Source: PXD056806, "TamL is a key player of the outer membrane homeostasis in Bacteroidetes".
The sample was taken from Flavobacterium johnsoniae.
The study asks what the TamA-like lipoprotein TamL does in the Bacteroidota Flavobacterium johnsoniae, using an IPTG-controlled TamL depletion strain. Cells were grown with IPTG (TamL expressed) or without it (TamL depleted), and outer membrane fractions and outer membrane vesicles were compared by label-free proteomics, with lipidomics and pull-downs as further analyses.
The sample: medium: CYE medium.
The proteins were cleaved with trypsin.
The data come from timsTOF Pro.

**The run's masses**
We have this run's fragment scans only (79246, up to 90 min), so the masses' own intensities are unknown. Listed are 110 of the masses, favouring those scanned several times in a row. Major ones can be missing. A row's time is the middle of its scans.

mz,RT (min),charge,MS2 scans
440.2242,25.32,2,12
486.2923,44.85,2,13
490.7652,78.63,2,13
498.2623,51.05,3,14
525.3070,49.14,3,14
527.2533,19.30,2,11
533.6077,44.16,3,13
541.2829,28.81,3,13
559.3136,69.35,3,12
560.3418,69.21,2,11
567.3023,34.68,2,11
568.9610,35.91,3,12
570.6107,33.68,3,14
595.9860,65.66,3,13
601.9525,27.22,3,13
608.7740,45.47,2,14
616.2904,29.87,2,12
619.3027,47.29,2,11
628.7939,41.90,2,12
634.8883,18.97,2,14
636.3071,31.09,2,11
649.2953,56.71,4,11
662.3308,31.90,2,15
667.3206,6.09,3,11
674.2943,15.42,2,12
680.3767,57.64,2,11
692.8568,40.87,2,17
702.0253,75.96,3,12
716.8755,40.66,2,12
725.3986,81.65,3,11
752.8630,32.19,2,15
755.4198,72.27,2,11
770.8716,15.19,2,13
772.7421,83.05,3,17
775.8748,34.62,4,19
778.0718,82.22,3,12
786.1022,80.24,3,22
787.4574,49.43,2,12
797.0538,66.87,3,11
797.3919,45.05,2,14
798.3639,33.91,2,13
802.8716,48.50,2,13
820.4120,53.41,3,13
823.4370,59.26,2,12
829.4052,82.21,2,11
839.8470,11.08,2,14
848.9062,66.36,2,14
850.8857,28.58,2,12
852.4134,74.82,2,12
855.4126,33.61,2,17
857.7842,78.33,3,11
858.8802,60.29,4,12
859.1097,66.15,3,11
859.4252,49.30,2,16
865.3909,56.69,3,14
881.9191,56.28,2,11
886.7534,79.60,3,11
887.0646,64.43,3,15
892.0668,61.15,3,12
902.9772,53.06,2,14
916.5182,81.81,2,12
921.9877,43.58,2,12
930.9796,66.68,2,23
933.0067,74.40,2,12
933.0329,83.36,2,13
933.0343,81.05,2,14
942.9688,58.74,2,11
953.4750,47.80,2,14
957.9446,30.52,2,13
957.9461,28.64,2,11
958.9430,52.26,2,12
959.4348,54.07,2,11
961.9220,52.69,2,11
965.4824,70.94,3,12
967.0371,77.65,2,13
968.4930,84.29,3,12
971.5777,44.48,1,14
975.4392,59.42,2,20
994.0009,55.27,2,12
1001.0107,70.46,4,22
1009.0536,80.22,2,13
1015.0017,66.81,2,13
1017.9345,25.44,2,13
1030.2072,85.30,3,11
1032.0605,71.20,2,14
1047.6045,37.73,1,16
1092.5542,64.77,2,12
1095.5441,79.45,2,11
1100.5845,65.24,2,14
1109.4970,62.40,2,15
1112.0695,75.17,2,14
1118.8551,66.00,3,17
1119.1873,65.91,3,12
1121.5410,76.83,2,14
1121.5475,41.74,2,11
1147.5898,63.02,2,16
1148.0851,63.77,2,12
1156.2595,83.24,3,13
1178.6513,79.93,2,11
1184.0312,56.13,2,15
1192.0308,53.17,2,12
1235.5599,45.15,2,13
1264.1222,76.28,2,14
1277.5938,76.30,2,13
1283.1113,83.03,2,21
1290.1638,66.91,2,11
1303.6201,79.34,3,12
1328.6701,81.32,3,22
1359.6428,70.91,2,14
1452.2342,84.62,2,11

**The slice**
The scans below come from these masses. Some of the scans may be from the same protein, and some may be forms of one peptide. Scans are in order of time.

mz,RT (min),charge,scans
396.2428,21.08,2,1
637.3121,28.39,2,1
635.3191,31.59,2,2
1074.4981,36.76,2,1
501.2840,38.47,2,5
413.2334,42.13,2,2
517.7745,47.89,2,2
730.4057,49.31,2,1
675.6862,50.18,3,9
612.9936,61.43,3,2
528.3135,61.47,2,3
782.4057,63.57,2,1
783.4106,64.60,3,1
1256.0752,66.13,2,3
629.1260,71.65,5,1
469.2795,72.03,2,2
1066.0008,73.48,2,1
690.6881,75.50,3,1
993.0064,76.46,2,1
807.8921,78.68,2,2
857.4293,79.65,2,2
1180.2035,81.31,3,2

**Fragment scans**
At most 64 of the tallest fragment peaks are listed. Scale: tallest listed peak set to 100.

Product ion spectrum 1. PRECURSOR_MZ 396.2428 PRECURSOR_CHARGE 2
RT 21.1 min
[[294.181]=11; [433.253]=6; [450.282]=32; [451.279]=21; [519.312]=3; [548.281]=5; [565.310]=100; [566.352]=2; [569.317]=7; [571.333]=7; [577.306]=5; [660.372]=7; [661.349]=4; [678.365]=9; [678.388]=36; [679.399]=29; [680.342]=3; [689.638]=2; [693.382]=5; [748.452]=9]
Proposed peptide: not identified

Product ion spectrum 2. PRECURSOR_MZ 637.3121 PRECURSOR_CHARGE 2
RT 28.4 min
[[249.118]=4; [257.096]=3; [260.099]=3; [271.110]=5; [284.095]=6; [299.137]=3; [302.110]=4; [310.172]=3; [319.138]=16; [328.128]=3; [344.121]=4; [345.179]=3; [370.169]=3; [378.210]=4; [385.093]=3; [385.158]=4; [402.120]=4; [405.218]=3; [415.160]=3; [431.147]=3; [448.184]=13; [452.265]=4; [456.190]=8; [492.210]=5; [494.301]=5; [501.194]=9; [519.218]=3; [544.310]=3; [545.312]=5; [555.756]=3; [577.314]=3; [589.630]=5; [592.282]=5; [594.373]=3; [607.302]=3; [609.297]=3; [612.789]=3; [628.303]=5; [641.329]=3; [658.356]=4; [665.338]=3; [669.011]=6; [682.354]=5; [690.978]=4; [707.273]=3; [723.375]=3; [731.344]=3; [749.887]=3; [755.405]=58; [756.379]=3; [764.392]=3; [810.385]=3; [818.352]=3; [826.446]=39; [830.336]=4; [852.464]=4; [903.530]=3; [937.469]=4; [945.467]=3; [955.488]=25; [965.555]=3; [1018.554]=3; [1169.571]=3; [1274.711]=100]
Proposed peptide: NGFEAPNSPNVK
Certainty: fairly high, 90%
Peak assignments:
m/z 299.137: PNS internal
m/z 302.110: b3-NH3
m/z 319.138: b3
m/z 378.210: y7++
m/z 405.218: y8-NH3++
m/z 448.184: b4
m/z 519.218: b5
m/z 544.310: y5
m/z 609.297: PNSPNV internal
m/z 628.303: precursor-H2O++
m/z 641.329: y6-NH3
m/z 658.356: y6
m/z 755.405: y7
m/z 826.446: y8
m/z 937.469: y9-H2O
m/z 955.488: y9

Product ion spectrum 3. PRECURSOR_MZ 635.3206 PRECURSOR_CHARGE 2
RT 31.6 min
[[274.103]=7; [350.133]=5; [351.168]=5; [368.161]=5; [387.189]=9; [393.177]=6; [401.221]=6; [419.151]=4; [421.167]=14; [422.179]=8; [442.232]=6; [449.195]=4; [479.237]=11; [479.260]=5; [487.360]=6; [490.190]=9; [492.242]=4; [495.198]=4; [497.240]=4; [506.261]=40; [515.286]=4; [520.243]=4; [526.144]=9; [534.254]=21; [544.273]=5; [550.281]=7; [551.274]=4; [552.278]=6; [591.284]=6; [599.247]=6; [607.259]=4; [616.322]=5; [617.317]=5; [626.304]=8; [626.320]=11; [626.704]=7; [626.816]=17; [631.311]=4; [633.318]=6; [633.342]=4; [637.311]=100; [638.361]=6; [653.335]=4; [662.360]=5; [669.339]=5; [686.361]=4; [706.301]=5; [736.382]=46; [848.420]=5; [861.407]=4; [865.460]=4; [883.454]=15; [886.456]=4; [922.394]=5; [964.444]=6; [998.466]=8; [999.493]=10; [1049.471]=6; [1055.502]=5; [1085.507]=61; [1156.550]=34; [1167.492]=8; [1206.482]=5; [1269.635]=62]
Proposed peptide: LASDFVSAGSTSK
Certainty: high, 99%
Peak assignments:
m/z 274.103: ASD internal
m/z 350.133: SDF internal
m/z 387.189: b4
m/z 442.232: y9++
m/z 479.237: y5
m/z 506.261: a5
m/z 534.254: b5
m/z 550.281: y6
m/z 626.320: precursor-H2O++
m/z 626.816: precursor-NH3++
m/z 633.318: b6
m/z 637.311: y7
m/z 736.382: y8
m/z 848.420: b9
m/z 883.454: y9
m/z 998.466: y10
m/z 1085.507: y11
m/z 1156.550: y12
m/z 1269.635: precursor

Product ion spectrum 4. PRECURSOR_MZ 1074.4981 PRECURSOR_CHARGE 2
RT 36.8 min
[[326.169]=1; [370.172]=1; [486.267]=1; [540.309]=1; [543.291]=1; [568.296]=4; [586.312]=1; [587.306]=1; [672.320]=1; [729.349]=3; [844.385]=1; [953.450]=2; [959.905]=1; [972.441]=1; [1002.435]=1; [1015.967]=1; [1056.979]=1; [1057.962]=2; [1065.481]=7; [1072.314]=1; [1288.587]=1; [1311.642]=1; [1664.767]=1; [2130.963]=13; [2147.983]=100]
Proposed peptide: LEETINNSFQQDGGENQPK
Certainty: fairly high, 90%
Peak assignments:
m/z 486.267: y4
m/z 568.296: b5-H2O
m/z 586.312: b5
m/z 672.320: y6
m/z 729.349: y7
m/z 844.385: y8
m/z 953.450: y17++
m/z 972.441: y9
m/z 1065.481: precursor-H2O++
m/z 2147.983: precursor

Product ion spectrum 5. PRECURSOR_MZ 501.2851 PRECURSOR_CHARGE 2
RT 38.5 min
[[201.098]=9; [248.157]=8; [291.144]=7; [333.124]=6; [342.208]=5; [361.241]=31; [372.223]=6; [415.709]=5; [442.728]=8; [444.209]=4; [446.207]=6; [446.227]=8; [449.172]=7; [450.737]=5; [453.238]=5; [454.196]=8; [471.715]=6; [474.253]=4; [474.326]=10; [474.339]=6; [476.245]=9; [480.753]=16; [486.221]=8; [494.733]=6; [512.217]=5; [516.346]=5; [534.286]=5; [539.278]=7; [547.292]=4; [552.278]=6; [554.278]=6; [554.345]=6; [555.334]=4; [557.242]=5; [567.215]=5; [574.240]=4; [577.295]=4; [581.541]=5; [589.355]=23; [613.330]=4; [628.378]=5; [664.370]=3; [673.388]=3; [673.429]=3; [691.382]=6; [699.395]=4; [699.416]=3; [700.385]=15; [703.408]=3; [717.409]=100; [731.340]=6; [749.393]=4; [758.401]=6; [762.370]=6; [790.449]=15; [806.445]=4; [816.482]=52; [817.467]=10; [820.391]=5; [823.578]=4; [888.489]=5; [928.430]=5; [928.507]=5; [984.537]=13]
Proposed peptide: GQVQDLLTK
Certainty: high, 99%
Peak assignments:
m/z 248.157: y2
m/z 361.241: y3
m/z 474.326: y4
m/z 589.355: y5
m/z 699.395: y6-H2O
m/z 700.385: y6-NH3
m/z 717.409: y6
m/z 816.482: y7

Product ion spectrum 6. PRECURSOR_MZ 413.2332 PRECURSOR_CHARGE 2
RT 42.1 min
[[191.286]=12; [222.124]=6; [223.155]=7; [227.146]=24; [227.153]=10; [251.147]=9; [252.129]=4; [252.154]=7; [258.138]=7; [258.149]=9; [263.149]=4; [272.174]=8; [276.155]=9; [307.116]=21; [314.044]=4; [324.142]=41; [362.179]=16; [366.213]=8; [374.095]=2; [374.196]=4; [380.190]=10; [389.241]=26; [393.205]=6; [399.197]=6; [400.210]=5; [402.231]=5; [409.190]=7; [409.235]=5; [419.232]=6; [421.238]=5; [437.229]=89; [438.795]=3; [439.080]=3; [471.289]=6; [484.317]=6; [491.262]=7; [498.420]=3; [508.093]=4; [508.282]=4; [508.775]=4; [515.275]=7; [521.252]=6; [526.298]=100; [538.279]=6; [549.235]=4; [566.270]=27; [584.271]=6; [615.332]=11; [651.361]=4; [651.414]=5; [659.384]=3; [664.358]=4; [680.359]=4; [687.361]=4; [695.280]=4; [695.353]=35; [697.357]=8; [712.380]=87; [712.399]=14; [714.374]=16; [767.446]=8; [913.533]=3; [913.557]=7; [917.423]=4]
Proposed peptide: LWHITGV
Certainty: high, 98%
Peak assignments:
m/z 272.174: a2
m/z 276.155: y3
m/z 389.241: y4
m/z 409.235: a3
m/z 437.229: b3
m/z 508.282: y5-H2O
m/z 526.298: y5
m/z 538.279: WHIT internal
m/z 651.361: b5
m/z 712.380: y6

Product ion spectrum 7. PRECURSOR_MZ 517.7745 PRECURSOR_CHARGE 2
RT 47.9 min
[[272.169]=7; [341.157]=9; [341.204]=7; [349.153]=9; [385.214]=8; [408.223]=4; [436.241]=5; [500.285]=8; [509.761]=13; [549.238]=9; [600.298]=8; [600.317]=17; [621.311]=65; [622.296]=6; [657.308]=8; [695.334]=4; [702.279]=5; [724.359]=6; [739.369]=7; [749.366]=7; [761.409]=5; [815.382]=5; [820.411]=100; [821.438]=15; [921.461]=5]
Proposed peptide: TIAQWYPR
Certainty: high, 99%
Peak assignments:
m/z 272.169: y2
m/z 600.317: b5
m/z 621.311: y4
m/z 749.366: y5
m/z 820.411: y6

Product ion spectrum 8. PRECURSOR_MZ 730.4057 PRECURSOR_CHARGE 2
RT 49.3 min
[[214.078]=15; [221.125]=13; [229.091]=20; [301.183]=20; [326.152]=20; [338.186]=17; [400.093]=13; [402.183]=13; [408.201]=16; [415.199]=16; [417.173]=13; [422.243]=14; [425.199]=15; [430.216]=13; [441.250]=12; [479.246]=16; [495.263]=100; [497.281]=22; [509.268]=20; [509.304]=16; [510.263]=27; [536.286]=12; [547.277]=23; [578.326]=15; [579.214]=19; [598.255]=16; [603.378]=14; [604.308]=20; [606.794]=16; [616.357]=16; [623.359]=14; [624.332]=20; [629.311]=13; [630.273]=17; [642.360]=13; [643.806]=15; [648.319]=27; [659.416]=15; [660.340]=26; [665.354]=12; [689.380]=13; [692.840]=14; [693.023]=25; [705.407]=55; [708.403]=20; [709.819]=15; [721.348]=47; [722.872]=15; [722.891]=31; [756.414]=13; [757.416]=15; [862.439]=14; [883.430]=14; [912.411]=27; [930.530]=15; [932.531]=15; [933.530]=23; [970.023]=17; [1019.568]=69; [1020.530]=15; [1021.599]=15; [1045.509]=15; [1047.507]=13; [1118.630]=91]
Proposed peptide: NNIVSLNPLPHNK
Certainty: high, 99%
Peak assignments:
m/z 229.091: b2
m/z 441.250: b4
m/z 495.263: y4
m/z 510.263: b5-H2O
m/z 616.357: y11++
m/z 623.359: b6-H2O
m/z 624.332: b6-NH3
m/z 705.407: y6
m/z 932.531: y8
m/z 1019.568: y9
m/z 1118.630: y10

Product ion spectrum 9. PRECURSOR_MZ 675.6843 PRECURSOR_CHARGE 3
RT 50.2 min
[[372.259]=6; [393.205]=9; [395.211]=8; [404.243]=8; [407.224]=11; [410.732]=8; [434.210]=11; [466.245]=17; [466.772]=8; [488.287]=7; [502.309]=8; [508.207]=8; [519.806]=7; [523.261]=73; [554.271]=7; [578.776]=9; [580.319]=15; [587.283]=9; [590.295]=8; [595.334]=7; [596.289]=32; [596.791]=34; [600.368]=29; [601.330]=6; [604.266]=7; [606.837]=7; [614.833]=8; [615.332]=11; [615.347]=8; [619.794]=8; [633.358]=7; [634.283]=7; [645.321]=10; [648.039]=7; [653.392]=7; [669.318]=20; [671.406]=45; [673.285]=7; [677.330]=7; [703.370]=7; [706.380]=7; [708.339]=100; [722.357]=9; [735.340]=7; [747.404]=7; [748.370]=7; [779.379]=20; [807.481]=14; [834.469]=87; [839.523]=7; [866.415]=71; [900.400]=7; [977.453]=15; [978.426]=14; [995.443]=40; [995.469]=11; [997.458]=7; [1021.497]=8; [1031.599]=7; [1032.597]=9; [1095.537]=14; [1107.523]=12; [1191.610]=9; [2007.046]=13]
Proposed peptide: KSLALSAYPVESAGQGAYGR
Certainty: high, 98%
Peak assignments:
m/z 523.261: y5
m/z 580.319: b11++
m/z 587.283: y12-H2O++
m/z 596.289: y12++
m/z 596.791: y12++ 13C
m/z 600.368: b6
m/z 614.833: b12-H2O++
m/z 615.332: b12-H2O++ 13C
m/z 653.392: b7-H2O
m/z 671.406: b7
m/z 708.339: y7
m/z 779.379: y8
m/z 834.469: b8
m/z 866.415: y9
m/z 978.426: y10-NH3
m/z 995.443: y10

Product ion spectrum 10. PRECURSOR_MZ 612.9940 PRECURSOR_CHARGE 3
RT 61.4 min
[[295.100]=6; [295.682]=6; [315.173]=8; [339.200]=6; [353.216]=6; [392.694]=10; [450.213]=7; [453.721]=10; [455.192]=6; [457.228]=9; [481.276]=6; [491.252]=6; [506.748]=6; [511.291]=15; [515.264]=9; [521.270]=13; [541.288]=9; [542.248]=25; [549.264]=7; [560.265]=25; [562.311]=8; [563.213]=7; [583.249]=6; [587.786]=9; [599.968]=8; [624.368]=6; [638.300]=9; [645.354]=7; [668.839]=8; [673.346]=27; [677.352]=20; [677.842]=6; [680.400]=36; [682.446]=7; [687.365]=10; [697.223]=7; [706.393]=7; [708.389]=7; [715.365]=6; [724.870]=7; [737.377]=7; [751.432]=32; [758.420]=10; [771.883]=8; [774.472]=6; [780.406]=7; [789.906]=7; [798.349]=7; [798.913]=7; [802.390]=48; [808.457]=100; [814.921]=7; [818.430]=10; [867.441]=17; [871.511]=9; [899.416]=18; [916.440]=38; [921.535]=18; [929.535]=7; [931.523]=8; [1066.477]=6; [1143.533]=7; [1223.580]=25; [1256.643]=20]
Proposed peptide: SNKTEIENIGAGIYSLK
Certainty: fairly high, 90%
Peak assignments:
m/z 392.694: b7-H2O++
m/z 450.213: b8-NH3++
m/z 506.748: b9-NH3++
m/z 515.264: b9++
m/z 542.248: b5-H2O
m/z 560.265: b5
m/z 645.354: a6
m/z 673.346: b6
m/z 680.400: y6
m/z 751.432: y7
m/z 802.390: b7
m/z 808.457: y8
m/z 899.416: b8-NH3
m/z 916.440: b8
m/z 921.535: y9

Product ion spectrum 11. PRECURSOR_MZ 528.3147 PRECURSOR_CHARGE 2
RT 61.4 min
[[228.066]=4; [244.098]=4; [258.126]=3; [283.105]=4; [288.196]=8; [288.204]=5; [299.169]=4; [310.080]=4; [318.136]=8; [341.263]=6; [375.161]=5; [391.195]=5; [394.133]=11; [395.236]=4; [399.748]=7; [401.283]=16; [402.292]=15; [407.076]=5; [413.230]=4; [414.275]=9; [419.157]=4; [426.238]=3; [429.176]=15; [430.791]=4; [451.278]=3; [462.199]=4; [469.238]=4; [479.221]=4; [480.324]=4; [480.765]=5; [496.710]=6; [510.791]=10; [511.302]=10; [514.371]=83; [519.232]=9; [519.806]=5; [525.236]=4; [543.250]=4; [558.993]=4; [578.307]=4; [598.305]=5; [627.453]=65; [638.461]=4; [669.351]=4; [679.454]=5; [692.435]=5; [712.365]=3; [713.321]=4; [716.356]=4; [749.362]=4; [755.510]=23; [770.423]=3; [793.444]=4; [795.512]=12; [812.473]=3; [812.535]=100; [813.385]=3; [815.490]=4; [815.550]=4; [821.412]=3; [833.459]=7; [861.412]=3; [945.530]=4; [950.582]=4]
Proposed peptide: DQGQILLLR
Certainty: high, 99%
Peak assignments:
m/z 244.098: b2
m/z 283.105: b3-H2O
m/z 288.204: y2
m/z 299.169: GQI internal
m/z 401.283: y3
m/z 429.176: b4
m/z 514.371: y4
m/z 519.806: precursor-NH3++
m/z 525.236: b5-NH3
m/z 627.453: y5
m/z 755.510: y6
m/z 795.512: y7-NH3
m/z 812.535: y7

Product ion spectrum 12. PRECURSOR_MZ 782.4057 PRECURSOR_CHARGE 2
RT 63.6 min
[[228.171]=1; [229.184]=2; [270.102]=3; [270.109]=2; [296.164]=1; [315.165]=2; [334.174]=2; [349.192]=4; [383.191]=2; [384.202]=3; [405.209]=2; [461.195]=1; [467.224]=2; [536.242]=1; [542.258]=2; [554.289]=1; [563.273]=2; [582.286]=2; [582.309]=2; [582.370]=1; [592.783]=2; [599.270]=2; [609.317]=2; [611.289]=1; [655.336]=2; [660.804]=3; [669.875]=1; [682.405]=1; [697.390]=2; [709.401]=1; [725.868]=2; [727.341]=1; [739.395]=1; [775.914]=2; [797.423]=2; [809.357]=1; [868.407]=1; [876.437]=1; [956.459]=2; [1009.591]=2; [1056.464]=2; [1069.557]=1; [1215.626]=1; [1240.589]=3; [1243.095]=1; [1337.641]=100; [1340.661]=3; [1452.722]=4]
Proposed peptide: LLPGDLSEKFDMAK
Certainty: high, 99%
Peak assignments:
m/z 270.109: PGD internal
m/z 349.192: y3
m/z 383.191: LPGD internal
m/z 599.270: PGDLSE internal
m/z 611.289: y5
m/z 660.804: y12-NH3++
m/z 725.868: y13++
m/z 1215.626: b11
m/z 1240.589: y11
m/z 1337.641: y12

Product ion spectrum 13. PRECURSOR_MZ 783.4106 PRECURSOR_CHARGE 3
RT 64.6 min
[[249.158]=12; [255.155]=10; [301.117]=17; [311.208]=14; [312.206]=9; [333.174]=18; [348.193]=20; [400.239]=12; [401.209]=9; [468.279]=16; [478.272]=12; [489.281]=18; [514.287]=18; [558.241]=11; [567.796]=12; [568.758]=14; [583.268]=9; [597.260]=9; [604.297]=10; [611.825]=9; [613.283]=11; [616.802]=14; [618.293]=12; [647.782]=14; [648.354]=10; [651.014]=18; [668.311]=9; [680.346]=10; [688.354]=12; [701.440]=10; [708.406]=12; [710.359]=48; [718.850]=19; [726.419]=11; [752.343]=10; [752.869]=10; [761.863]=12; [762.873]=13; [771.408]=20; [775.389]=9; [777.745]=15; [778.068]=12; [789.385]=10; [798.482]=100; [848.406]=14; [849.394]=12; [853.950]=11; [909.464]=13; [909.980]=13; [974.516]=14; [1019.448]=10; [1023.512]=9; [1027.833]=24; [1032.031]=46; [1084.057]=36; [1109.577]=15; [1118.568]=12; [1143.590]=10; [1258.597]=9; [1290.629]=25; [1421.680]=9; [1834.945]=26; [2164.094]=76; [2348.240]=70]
Proposed peptide: LATDLEEYGKVEAMPVLEGKR
Certainty: fairly high, 85%
Could also be: LATDLEEFGKVEAM[+15.9949]PVLEGKR (very low, 5%)
More than one sequence is compatible with the scan.
Peak assignments under the best match:
m/z 401.209: b4
m/z 489.281: y4
m/z 514.287: b5
m/z 688.354: y18+++
m/z 701.440: y6
m/z 710.359: b13++
m/z 777.745: precursor-NH3+++
m/z 798.482: y7
m/z 909.464: y16-NH3++
m/z 974.516: y17++
m/z 1023.512: b19++
m/z 1032.031: y18++
m/z 1109.577: y20-NH3++
m/z 1834.945: y16
m/z 2164.094: y19

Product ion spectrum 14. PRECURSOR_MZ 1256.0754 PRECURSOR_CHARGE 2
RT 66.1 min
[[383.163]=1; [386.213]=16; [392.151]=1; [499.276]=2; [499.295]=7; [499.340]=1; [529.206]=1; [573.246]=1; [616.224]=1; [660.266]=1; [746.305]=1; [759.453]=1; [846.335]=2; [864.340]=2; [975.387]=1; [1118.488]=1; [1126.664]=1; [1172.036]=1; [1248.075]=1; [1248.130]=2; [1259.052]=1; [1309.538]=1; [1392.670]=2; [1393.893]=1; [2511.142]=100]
Proposed peptide: VADYNNGEGAQPYDEEFILPNR
Certainty: low, 60%
Peak assignments:
m/z 386.213: y3
m/z 499.295: y4
m/z 660.266: b6-NH3
m/z 759.453: y6
m/z 846.335: b8-NH3
m/z 1392.670: y11
m/z 2511.142: precursor

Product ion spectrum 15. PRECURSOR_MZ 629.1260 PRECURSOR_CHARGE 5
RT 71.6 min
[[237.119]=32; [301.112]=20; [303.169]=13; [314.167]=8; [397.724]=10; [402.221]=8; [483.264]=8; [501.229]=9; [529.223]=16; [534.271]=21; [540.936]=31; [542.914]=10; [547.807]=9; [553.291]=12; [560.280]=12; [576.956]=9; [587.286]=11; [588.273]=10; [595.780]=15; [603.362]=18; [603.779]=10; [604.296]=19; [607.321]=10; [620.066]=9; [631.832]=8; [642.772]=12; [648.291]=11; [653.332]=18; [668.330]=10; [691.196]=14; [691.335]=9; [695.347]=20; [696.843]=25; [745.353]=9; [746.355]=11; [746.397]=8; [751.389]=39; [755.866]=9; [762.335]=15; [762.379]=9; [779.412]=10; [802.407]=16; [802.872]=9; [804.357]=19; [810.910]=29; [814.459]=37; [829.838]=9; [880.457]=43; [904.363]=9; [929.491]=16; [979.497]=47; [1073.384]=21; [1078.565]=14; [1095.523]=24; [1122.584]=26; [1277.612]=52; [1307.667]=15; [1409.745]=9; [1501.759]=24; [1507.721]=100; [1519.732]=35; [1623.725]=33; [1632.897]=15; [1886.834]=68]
Proposed peptide: LTVPGNHFVVASGELIN[+0.9840]GQEVFSADHFKK
Certainty: fairly high, 90%
Peak assignments:
m/z 301.112: N[+0.9840]GQ internal
m/z 483.264: b9++
m/z 540.936: y14+++
m/z 631.832: b13-NH3++
m/z 668.330: y11++
m/z 696.843: y12++
m/z 745.353: y13-H2O++
m/z 802.407: y14-NH3++
m/z 810.910: y14++
m/z 979.497: y8
m/z 1078.565: y9
m/z 1507.721: y13

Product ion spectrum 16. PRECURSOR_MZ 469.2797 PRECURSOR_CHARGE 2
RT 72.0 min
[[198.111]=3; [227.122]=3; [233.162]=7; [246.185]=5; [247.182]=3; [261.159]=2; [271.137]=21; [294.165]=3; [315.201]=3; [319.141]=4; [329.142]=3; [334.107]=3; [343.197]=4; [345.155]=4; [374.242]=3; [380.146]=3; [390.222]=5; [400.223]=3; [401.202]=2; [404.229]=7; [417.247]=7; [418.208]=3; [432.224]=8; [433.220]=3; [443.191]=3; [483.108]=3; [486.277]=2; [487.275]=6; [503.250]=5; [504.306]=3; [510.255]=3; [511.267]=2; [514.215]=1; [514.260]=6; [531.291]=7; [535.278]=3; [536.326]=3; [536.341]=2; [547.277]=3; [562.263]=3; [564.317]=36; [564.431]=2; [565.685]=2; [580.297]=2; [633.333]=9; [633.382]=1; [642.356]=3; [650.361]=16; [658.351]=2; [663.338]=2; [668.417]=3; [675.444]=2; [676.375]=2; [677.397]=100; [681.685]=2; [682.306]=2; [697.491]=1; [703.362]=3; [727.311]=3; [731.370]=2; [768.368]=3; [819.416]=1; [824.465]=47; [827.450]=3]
Proposed peptide: LFLFGNVK
Certainty: high, 99%
Peak assignments:
m/z 233.162: a2
m/z 246.185: y2
m/z 261.159: b2
m/z 319.141: FGN internal
m/z 343.197: y3-NH3
m/z 374.242: b3
m/z 400.223: y4-NH3
m/z 404.229: y7-NH3++
m/z 417.247: y4
m/z 418.208: FGNV internal
m/z 432.224: LFGN internal
m/z 547.277: y5-NH3
m/z 564.317: y5
m/z 677.397: y6
m/z 824.465: y7

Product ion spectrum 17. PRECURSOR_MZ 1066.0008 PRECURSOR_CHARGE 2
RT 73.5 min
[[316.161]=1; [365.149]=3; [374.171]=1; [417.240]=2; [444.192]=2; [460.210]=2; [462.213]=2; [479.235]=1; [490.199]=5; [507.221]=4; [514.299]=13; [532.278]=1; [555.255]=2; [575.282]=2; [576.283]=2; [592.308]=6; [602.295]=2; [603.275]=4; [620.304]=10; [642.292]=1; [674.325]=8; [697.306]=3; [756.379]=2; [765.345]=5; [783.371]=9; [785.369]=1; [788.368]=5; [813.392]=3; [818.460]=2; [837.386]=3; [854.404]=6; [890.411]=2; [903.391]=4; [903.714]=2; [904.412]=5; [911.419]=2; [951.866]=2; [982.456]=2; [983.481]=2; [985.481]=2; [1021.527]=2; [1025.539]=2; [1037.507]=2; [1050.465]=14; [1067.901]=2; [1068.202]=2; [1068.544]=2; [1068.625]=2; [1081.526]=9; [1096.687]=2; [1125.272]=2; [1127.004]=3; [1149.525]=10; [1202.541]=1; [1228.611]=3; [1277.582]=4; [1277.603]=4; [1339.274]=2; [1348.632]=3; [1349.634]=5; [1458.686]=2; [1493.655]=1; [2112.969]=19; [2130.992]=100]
Proposed peptide: AASNYLYAQVFDNC[+57.0215]PELR
Certainty: high, 99%
Peak assignments:
m/z 417.240: y3
m/z 490.199: b5-NH3
m/z 507.221: b5
m/z 514.299: y4
m/z 575.282: y9++
m/z 592.308: a6
m/z 602.295: b6-H2O
m/z 603.275: b6-NH3
m/z 620.304: b6
m/z 674.325: y5
m/z 765.345: b7-H2O
m/z 783.371: b7
m/z 788.368: y6
m/z 837.386: b8-NH3
m/z 854.404: b8
m/z 903.391: y7
m/z 982.456: b9
m/z 1050.465: y8
m/z 1081.526: b10
m/z 1149.525: y9
m/z 1228.611: b11
m/z 1277.603: y10
m/z 1348.632: y11
m/z 1493.655: y12-H2O
m/z 2130.992: precursor

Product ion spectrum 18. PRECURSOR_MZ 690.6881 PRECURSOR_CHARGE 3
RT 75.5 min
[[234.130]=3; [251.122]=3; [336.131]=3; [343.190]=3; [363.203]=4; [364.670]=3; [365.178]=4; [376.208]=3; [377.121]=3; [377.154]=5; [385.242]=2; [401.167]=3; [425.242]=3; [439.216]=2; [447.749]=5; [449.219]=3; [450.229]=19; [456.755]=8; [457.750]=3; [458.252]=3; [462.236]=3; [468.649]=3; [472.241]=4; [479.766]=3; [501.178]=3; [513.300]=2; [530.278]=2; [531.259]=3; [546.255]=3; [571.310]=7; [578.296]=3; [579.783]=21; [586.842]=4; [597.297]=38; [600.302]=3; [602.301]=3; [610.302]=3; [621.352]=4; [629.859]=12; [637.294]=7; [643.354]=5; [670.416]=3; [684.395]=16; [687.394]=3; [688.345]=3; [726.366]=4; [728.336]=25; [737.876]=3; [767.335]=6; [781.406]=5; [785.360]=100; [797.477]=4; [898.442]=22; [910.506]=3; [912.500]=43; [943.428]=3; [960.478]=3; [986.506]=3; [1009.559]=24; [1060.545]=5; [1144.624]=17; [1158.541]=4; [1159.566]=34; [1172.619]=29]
Proposed peptide: VEKDVILDPYLGMFSTSR
Certainty: high, 99%
Peak assignments:
m/z 363.203: y3
m/z 364.670: y6++
m/z 447.749: b8-H2O++
m/z 449.219: LGMF internal
m/z 450.229: y4
m/z 456.755: b8++
m/z 472.241: b4
m/z 531.259: y9++
m/z 571.310: b5
m/z 578.296: b10-NH3++
m/z 579.783: y10++
m/z 597.297: y5
m/z 637.294: y11++
m/z 643.354: b11++
m/z 684.395: b6
m/z 728.336: y6
m/z 785.360: y7
m/z 797.477: b7
m/z 898.442: y8
m/z 912.500: b8
m/z 1009.559: b9
m/z 1144.624: a10
m/z 1158.541: y10
m/z 1172.619: b10

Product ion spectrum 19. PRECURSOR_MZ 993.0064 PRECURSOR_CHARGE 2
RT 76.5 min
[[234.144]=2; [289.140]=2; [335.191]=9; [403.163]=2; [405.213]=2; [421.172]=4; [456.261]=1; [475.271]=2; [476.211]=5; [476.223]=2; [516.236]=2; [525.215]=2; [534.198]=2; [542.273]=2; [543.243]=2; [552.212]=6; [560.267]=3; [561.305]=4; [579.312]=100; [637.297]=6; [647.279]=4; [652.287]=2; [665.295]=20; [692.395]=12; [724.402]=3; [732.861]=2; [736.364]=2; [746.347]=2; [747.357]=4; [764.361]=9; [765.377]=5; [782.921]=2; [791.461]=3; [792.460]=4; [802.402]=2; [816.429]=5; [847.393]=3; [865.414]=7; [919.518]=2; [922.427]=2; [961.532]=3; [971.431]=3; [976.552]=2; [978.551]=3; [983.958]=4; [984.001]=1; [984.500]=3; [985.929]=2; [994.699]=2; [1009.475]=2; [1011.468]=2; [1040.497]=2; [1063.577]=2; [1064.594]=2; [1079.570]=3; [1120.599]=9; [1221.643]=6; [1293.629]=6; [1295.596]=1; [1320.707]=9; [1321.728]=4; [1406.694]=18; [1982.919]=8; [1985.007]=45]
Proposed peptide: TGFDMIVTGSGQVIPFTKS
Certainty: high, 99%
Peak assignments:
m/z 234.144: y2
m/z 335.191: y3
m/z 403.163: b4-H2O
m/z 421.172: b4
m/z 534.198: b5-H2O
m/z 552.212: b5
m/z 561.305: y5-H2O
m/z 579.312: y5
m/z 637.297: a6
m/z 647.279: b6-H2O
m/z 665.295: b6
m/z 692.395: y6
m/z 736.364: a7
m/z 746.347: b7-H2O
m/z 764.361: b7
m/z 782.921: y15++
m/z 791.461: y7
m/z 792.460: y7 13C
m/z 847.393: b8-H2O
m/z 865.414: b8
m/z 919.518: y8
m/z 922.427: b9
m/z 976.552: y9
m/z 984.001: precursor-H2O++
m/z 984.500: precursor-NH3++
m/z 1009.475: b10
m/z 1063.577: y10
m/z 1120.599: y11
m/z 1221.643: y12
m/z 1293.629: b13
m/z 1320.707: y13
m/z 1406.694: b14
m/z 1985.007: precursor

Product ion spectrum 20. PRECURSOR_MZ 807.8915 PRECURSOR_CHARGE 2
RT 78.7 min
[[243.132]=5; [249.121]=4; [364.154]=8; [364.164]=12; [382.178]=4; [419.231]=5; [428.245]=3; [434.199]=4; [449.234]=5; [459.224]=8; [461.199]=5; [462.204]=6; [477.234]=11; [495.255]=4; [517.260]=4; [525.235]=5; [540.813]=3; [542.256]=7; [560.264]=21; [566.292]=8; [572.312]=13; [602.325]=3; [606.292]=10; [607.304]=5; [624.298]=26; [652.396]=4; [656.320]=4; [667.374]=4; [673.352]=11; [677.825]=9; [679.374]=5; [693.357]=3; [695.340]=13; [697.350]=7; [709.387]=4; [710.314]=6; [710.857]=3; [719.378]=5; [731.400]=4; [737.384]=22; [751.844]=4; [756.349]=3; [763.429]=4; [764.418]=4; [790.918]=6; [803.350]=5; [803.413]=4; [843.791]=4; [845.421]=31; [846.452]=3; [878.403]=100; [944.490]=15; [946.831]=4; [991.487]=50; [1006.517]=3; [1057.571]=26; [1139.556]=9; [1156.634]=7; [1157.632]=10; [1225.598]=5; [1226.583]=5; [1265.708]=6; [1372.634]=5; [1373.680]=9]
Proposed peptide: IEFSFIAPFEGSDR
Certainty: high, 99%
Peak assignments:
m/z 243.132: b2
m/z 364.164: FSF-H2O internal
m/z 382.178: FSF internal
m/z 419.231: SFIA internal
m/z 434.199: y4
m/z 459.224: b4-H2O
m/z 477.234: b4
m/z 606.292: b5-H2O
m/z 624.298: b5
m/z 677.825: y12-H2O++
m/z 709.387: a6
m/z 710.314: y6
m/z 719.378: b6-H2O
m/z 737.384: b6
m/z 878.403: y8
m/z 991.487: y9
m/z 1225.598: y11
m/z 1372.634: y12

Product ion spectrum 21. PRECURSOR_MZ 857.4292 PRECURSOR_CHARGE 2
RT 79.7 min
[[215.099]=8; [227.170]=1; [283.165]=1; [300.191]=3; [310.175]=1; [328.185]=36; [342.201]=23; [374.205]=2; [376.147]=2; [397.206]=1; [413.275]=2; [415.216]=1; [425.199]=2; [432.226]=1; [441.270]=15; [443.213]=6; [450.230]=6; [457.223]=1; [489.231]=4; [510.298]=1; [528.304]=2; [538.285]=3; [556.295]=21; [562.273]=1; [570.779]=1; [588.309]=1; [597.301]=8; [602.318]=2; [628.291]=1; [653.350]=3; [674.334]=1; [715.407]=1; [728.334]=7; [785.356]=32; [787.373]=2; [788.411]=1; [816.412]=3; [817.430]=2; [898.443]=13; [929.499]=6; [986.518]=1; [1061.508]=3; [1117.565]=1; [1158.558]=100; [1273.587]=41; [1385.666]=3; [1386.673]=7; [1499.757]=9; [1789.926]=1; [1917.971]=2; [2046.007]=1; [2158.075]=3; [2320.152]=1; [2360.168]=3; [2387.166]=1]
Against scan 18, the neutral mass is about 356.20 Da lighter. Recurring here: scan 18's y4, y5, y6, y7, y8 and y10. Moved by the same mass: scan 18's b7 to 441.270 (b4 here), b8 to 556.295 (b5 here), b9 to 653.350 (b6 here), b10 to 816.412 (b7 here).
Proposed peptide: DVILDPYLGMFSTSR
Certainty: high, 99%
Peak assignments:
m/z 215.099: b2
m/z 300.191: a3
m/z 310.175: b3-H2O
m/z 328.185: b3
m/z 342.201: ILD internal
m/z 374.205: PYL internal
m/z 376.147: DPY internal
m/z 413.275: a4
m/z 432.226: y4-H2O
m/z 441.270: b4
m/z 450.230: y4
m/z 489.231: LDPY internal
m/z 528.304: a5
m/z 538.285: b5-H2O
m/z 556.295: b5
m/z 570.779: y10-H2O++
m/z 597.301: y5
m/z 628.291: y11-H2O++
m/z 653.350: b6
m/z 728.334: y6
m/z 785.356: y7
m/z 816.412: b7
m/z 898.443: y8
m/z 929.499: b8
m/z 986.518: b9
m/z 1061.508: y9
m/z 1117.565: b10
m/z 1158.558: y10
m/z 1273.587: y11
m/z 1386.673: y12
m/z 1499.757: y13

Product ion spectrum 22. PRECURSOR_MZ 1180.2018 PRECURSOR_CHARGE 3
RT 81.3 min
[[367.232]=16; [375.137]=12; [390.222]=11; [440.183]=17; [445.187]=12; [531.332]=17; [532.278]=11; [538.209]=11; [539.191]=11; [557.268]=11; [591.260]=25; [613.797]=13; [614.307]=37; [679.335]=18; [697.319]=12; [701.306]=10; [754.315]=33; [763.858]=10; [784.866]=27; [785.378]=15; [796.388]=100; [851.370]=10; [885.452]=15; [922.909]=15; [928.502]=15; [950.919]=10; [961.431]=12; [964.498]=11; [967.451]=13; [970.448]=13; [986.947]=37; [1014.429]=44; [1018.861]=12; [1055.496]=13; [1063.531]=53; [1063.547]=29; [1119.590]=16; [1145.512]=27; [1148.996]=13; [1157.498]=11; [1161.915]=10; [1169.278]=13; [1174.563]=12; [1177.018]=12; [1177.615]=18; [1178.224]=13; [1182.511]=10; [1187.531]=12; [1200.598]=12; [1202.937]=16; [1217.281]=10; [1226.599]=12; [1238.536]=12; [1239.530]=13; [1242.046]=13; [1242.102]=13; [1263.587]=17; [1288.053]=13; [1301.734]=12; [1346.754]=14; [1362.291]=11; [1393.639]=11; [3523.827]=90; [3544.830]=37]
Proposed peptide: QWFEYPYPAATNVAGNEGGMEYPGIVFC[+57.0215]GWK
Certainty: fairly high, 90%
Peak assignments:
m/z 367.232: PGIV internal
m/z 440.183: FEY internal
m/z 445.187: b3-NH3
m/z 532.278: y9++
m/z 591.260: b4
m/z 613.797: y10++
m/z 697.319: y5
m/z 754.315: b5
m/z 763.858: y13-NH3++
m/z 796.388: y6
m/z 851.370: b6
m/z 950.919: y17++
m/z 1014.429: b7
m/z 1063.547: y9
m/z 1182.511: b9
m/z 1226.599: y10

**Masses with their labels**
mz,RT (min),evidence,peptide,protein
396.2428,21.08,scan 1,not assigned,-
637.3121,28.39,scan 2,NGFEAPNSPNVK,"Beta-1,3-glucanase-like protein (A5FNI7)"
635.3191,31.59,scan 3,LASDFVSAGSTSK,"Beta-1,3-glucanase-like protein (A5FNI7)"
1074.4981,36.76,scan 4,LEETINNSFQQDGGENQPK,Tetratricopeptide repeat protein (A5FM68)
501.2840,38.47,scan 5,GQVQDLLTK,"Beta-1,3-glucanase-like protein (A5FNI7)"
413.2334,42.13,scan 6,LWHITGV,"Membrane associated serine protease, rhomboid family (A0A1M5KS54)"
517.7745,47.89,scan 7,TIAQWYPR,Aminopeptidase N-like protein peptidase family M1 (A5FEB2)
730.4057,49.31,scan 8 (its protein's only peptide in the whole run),NNIVSLNPLPHNK,SGNH/GDSL hydrolase family protein (A5FN89) (rests on one peptide)
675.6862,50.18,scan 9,KSLALSAYPVESAGQGAYGR,Aminopeptidase N-like protein peptidase family M1 (A5FEB2)
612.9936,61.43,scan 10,SNKTEIENIGAGIYSLK,Tetratricopeptide repeat protein (A5FM68)
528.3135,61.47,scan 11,DQGQILLLR,Translation initiation factor IF-3 (A0A1M5KAY2)
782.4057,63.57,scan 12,LLPGDLSEKFDMAK,"NAD(P)-dependent dehydrogenase, short-chain alcohol dehydrogenase family (A0A1M5JR49)"
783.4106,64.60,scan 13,LATDLEEYGKVEAMPVLEGKR,Translation initiation factor IF-3 (A0A1M5KAY2)
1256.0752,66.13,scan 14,VADYNNGEGAQPYDEEFILPNR (uncertain),"Beta-1,3-glucanase-like protein (A5FNI7), if the peptide is right"
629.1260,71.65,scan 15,LTVPGNHFVVASGELIN[+0.9840]GQEVFSADHFKK,Aminopeptidase N-like protein peptidase family M1 (A5FEB2)
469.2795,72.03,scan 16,LFLFGNVK,"Membrane associated serine protease, rhomboid family (A0A1M5KS54)"
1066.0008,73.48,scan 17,AASNYLYAQVFDNC[+57.0215]PELR,Tetratricopeptide repeat protein (A5FM68)
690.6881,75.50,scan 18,VEKDVILDPYLGMFSTSR,Aminopeptidase N-like protein peptidase family M1 (A5FEB2)
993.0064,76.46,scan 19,TGFDMIVTGSGQVIPFTKS,Aminopeptidase N-like protein peptidase family M1 (A5FEB2)
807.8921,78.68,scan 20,IEFSFIAPFEGSDR,Aminopeptidase N-like protein peptidase family M1 (A5FEB2)
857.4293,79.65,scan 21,DVILDPYLGMFSTSR,Aminopeptidase N-like protein peptidase family M1 (A5FEB2)
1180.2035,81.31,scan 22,QWFEYPYPAATNVAGNEGGMEYPGIVFC[+57.0215]GWK,Aminopeptidase N-like protein peptidase family M1 (A5FEB2)

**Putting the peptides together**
- Scans 2, 3 and 5: 3 peptides of Beta-1,3-glucanase-like protein (Fjoh_0200, A5FNI7). These scans cover residues 75-87, 382-390 and 650-661 of its 726 residues. Scan 14 may belong here too.
- Scans 4, 10 and 17: 3 peptides of Tetratricopeptide repeat protein (Fjoh_0660, A5FM68). These scans cover residues 262-279, 348-366 and 546-562 of its 786 residues.
- Scans 6 and 16: 2 peptides of Membrane associated serine protease, rhomboid family (SAMN05444388_103192, A0A1M5KS54). These scans cover residues 154-168 of its 287 residues.
- Scans 7, 9, 15, 18, 19, 20, 21 and 22: 8 peptides of Aminopeptidase N-like protein peptidase family M1 (Fjoh_3437, A5FEB2). These scans cover residues 190-203, 216-223, 255-283, 348-367, 382-412, 669-686 and 738-756 of its 756 residues.
- Scans 11 and 13: 2 peptides of Translation initiation factor IF-3 (SAMN05444388_1033, A0A1M5KAY2). These scans cover residues 72-101 of its 112 residues.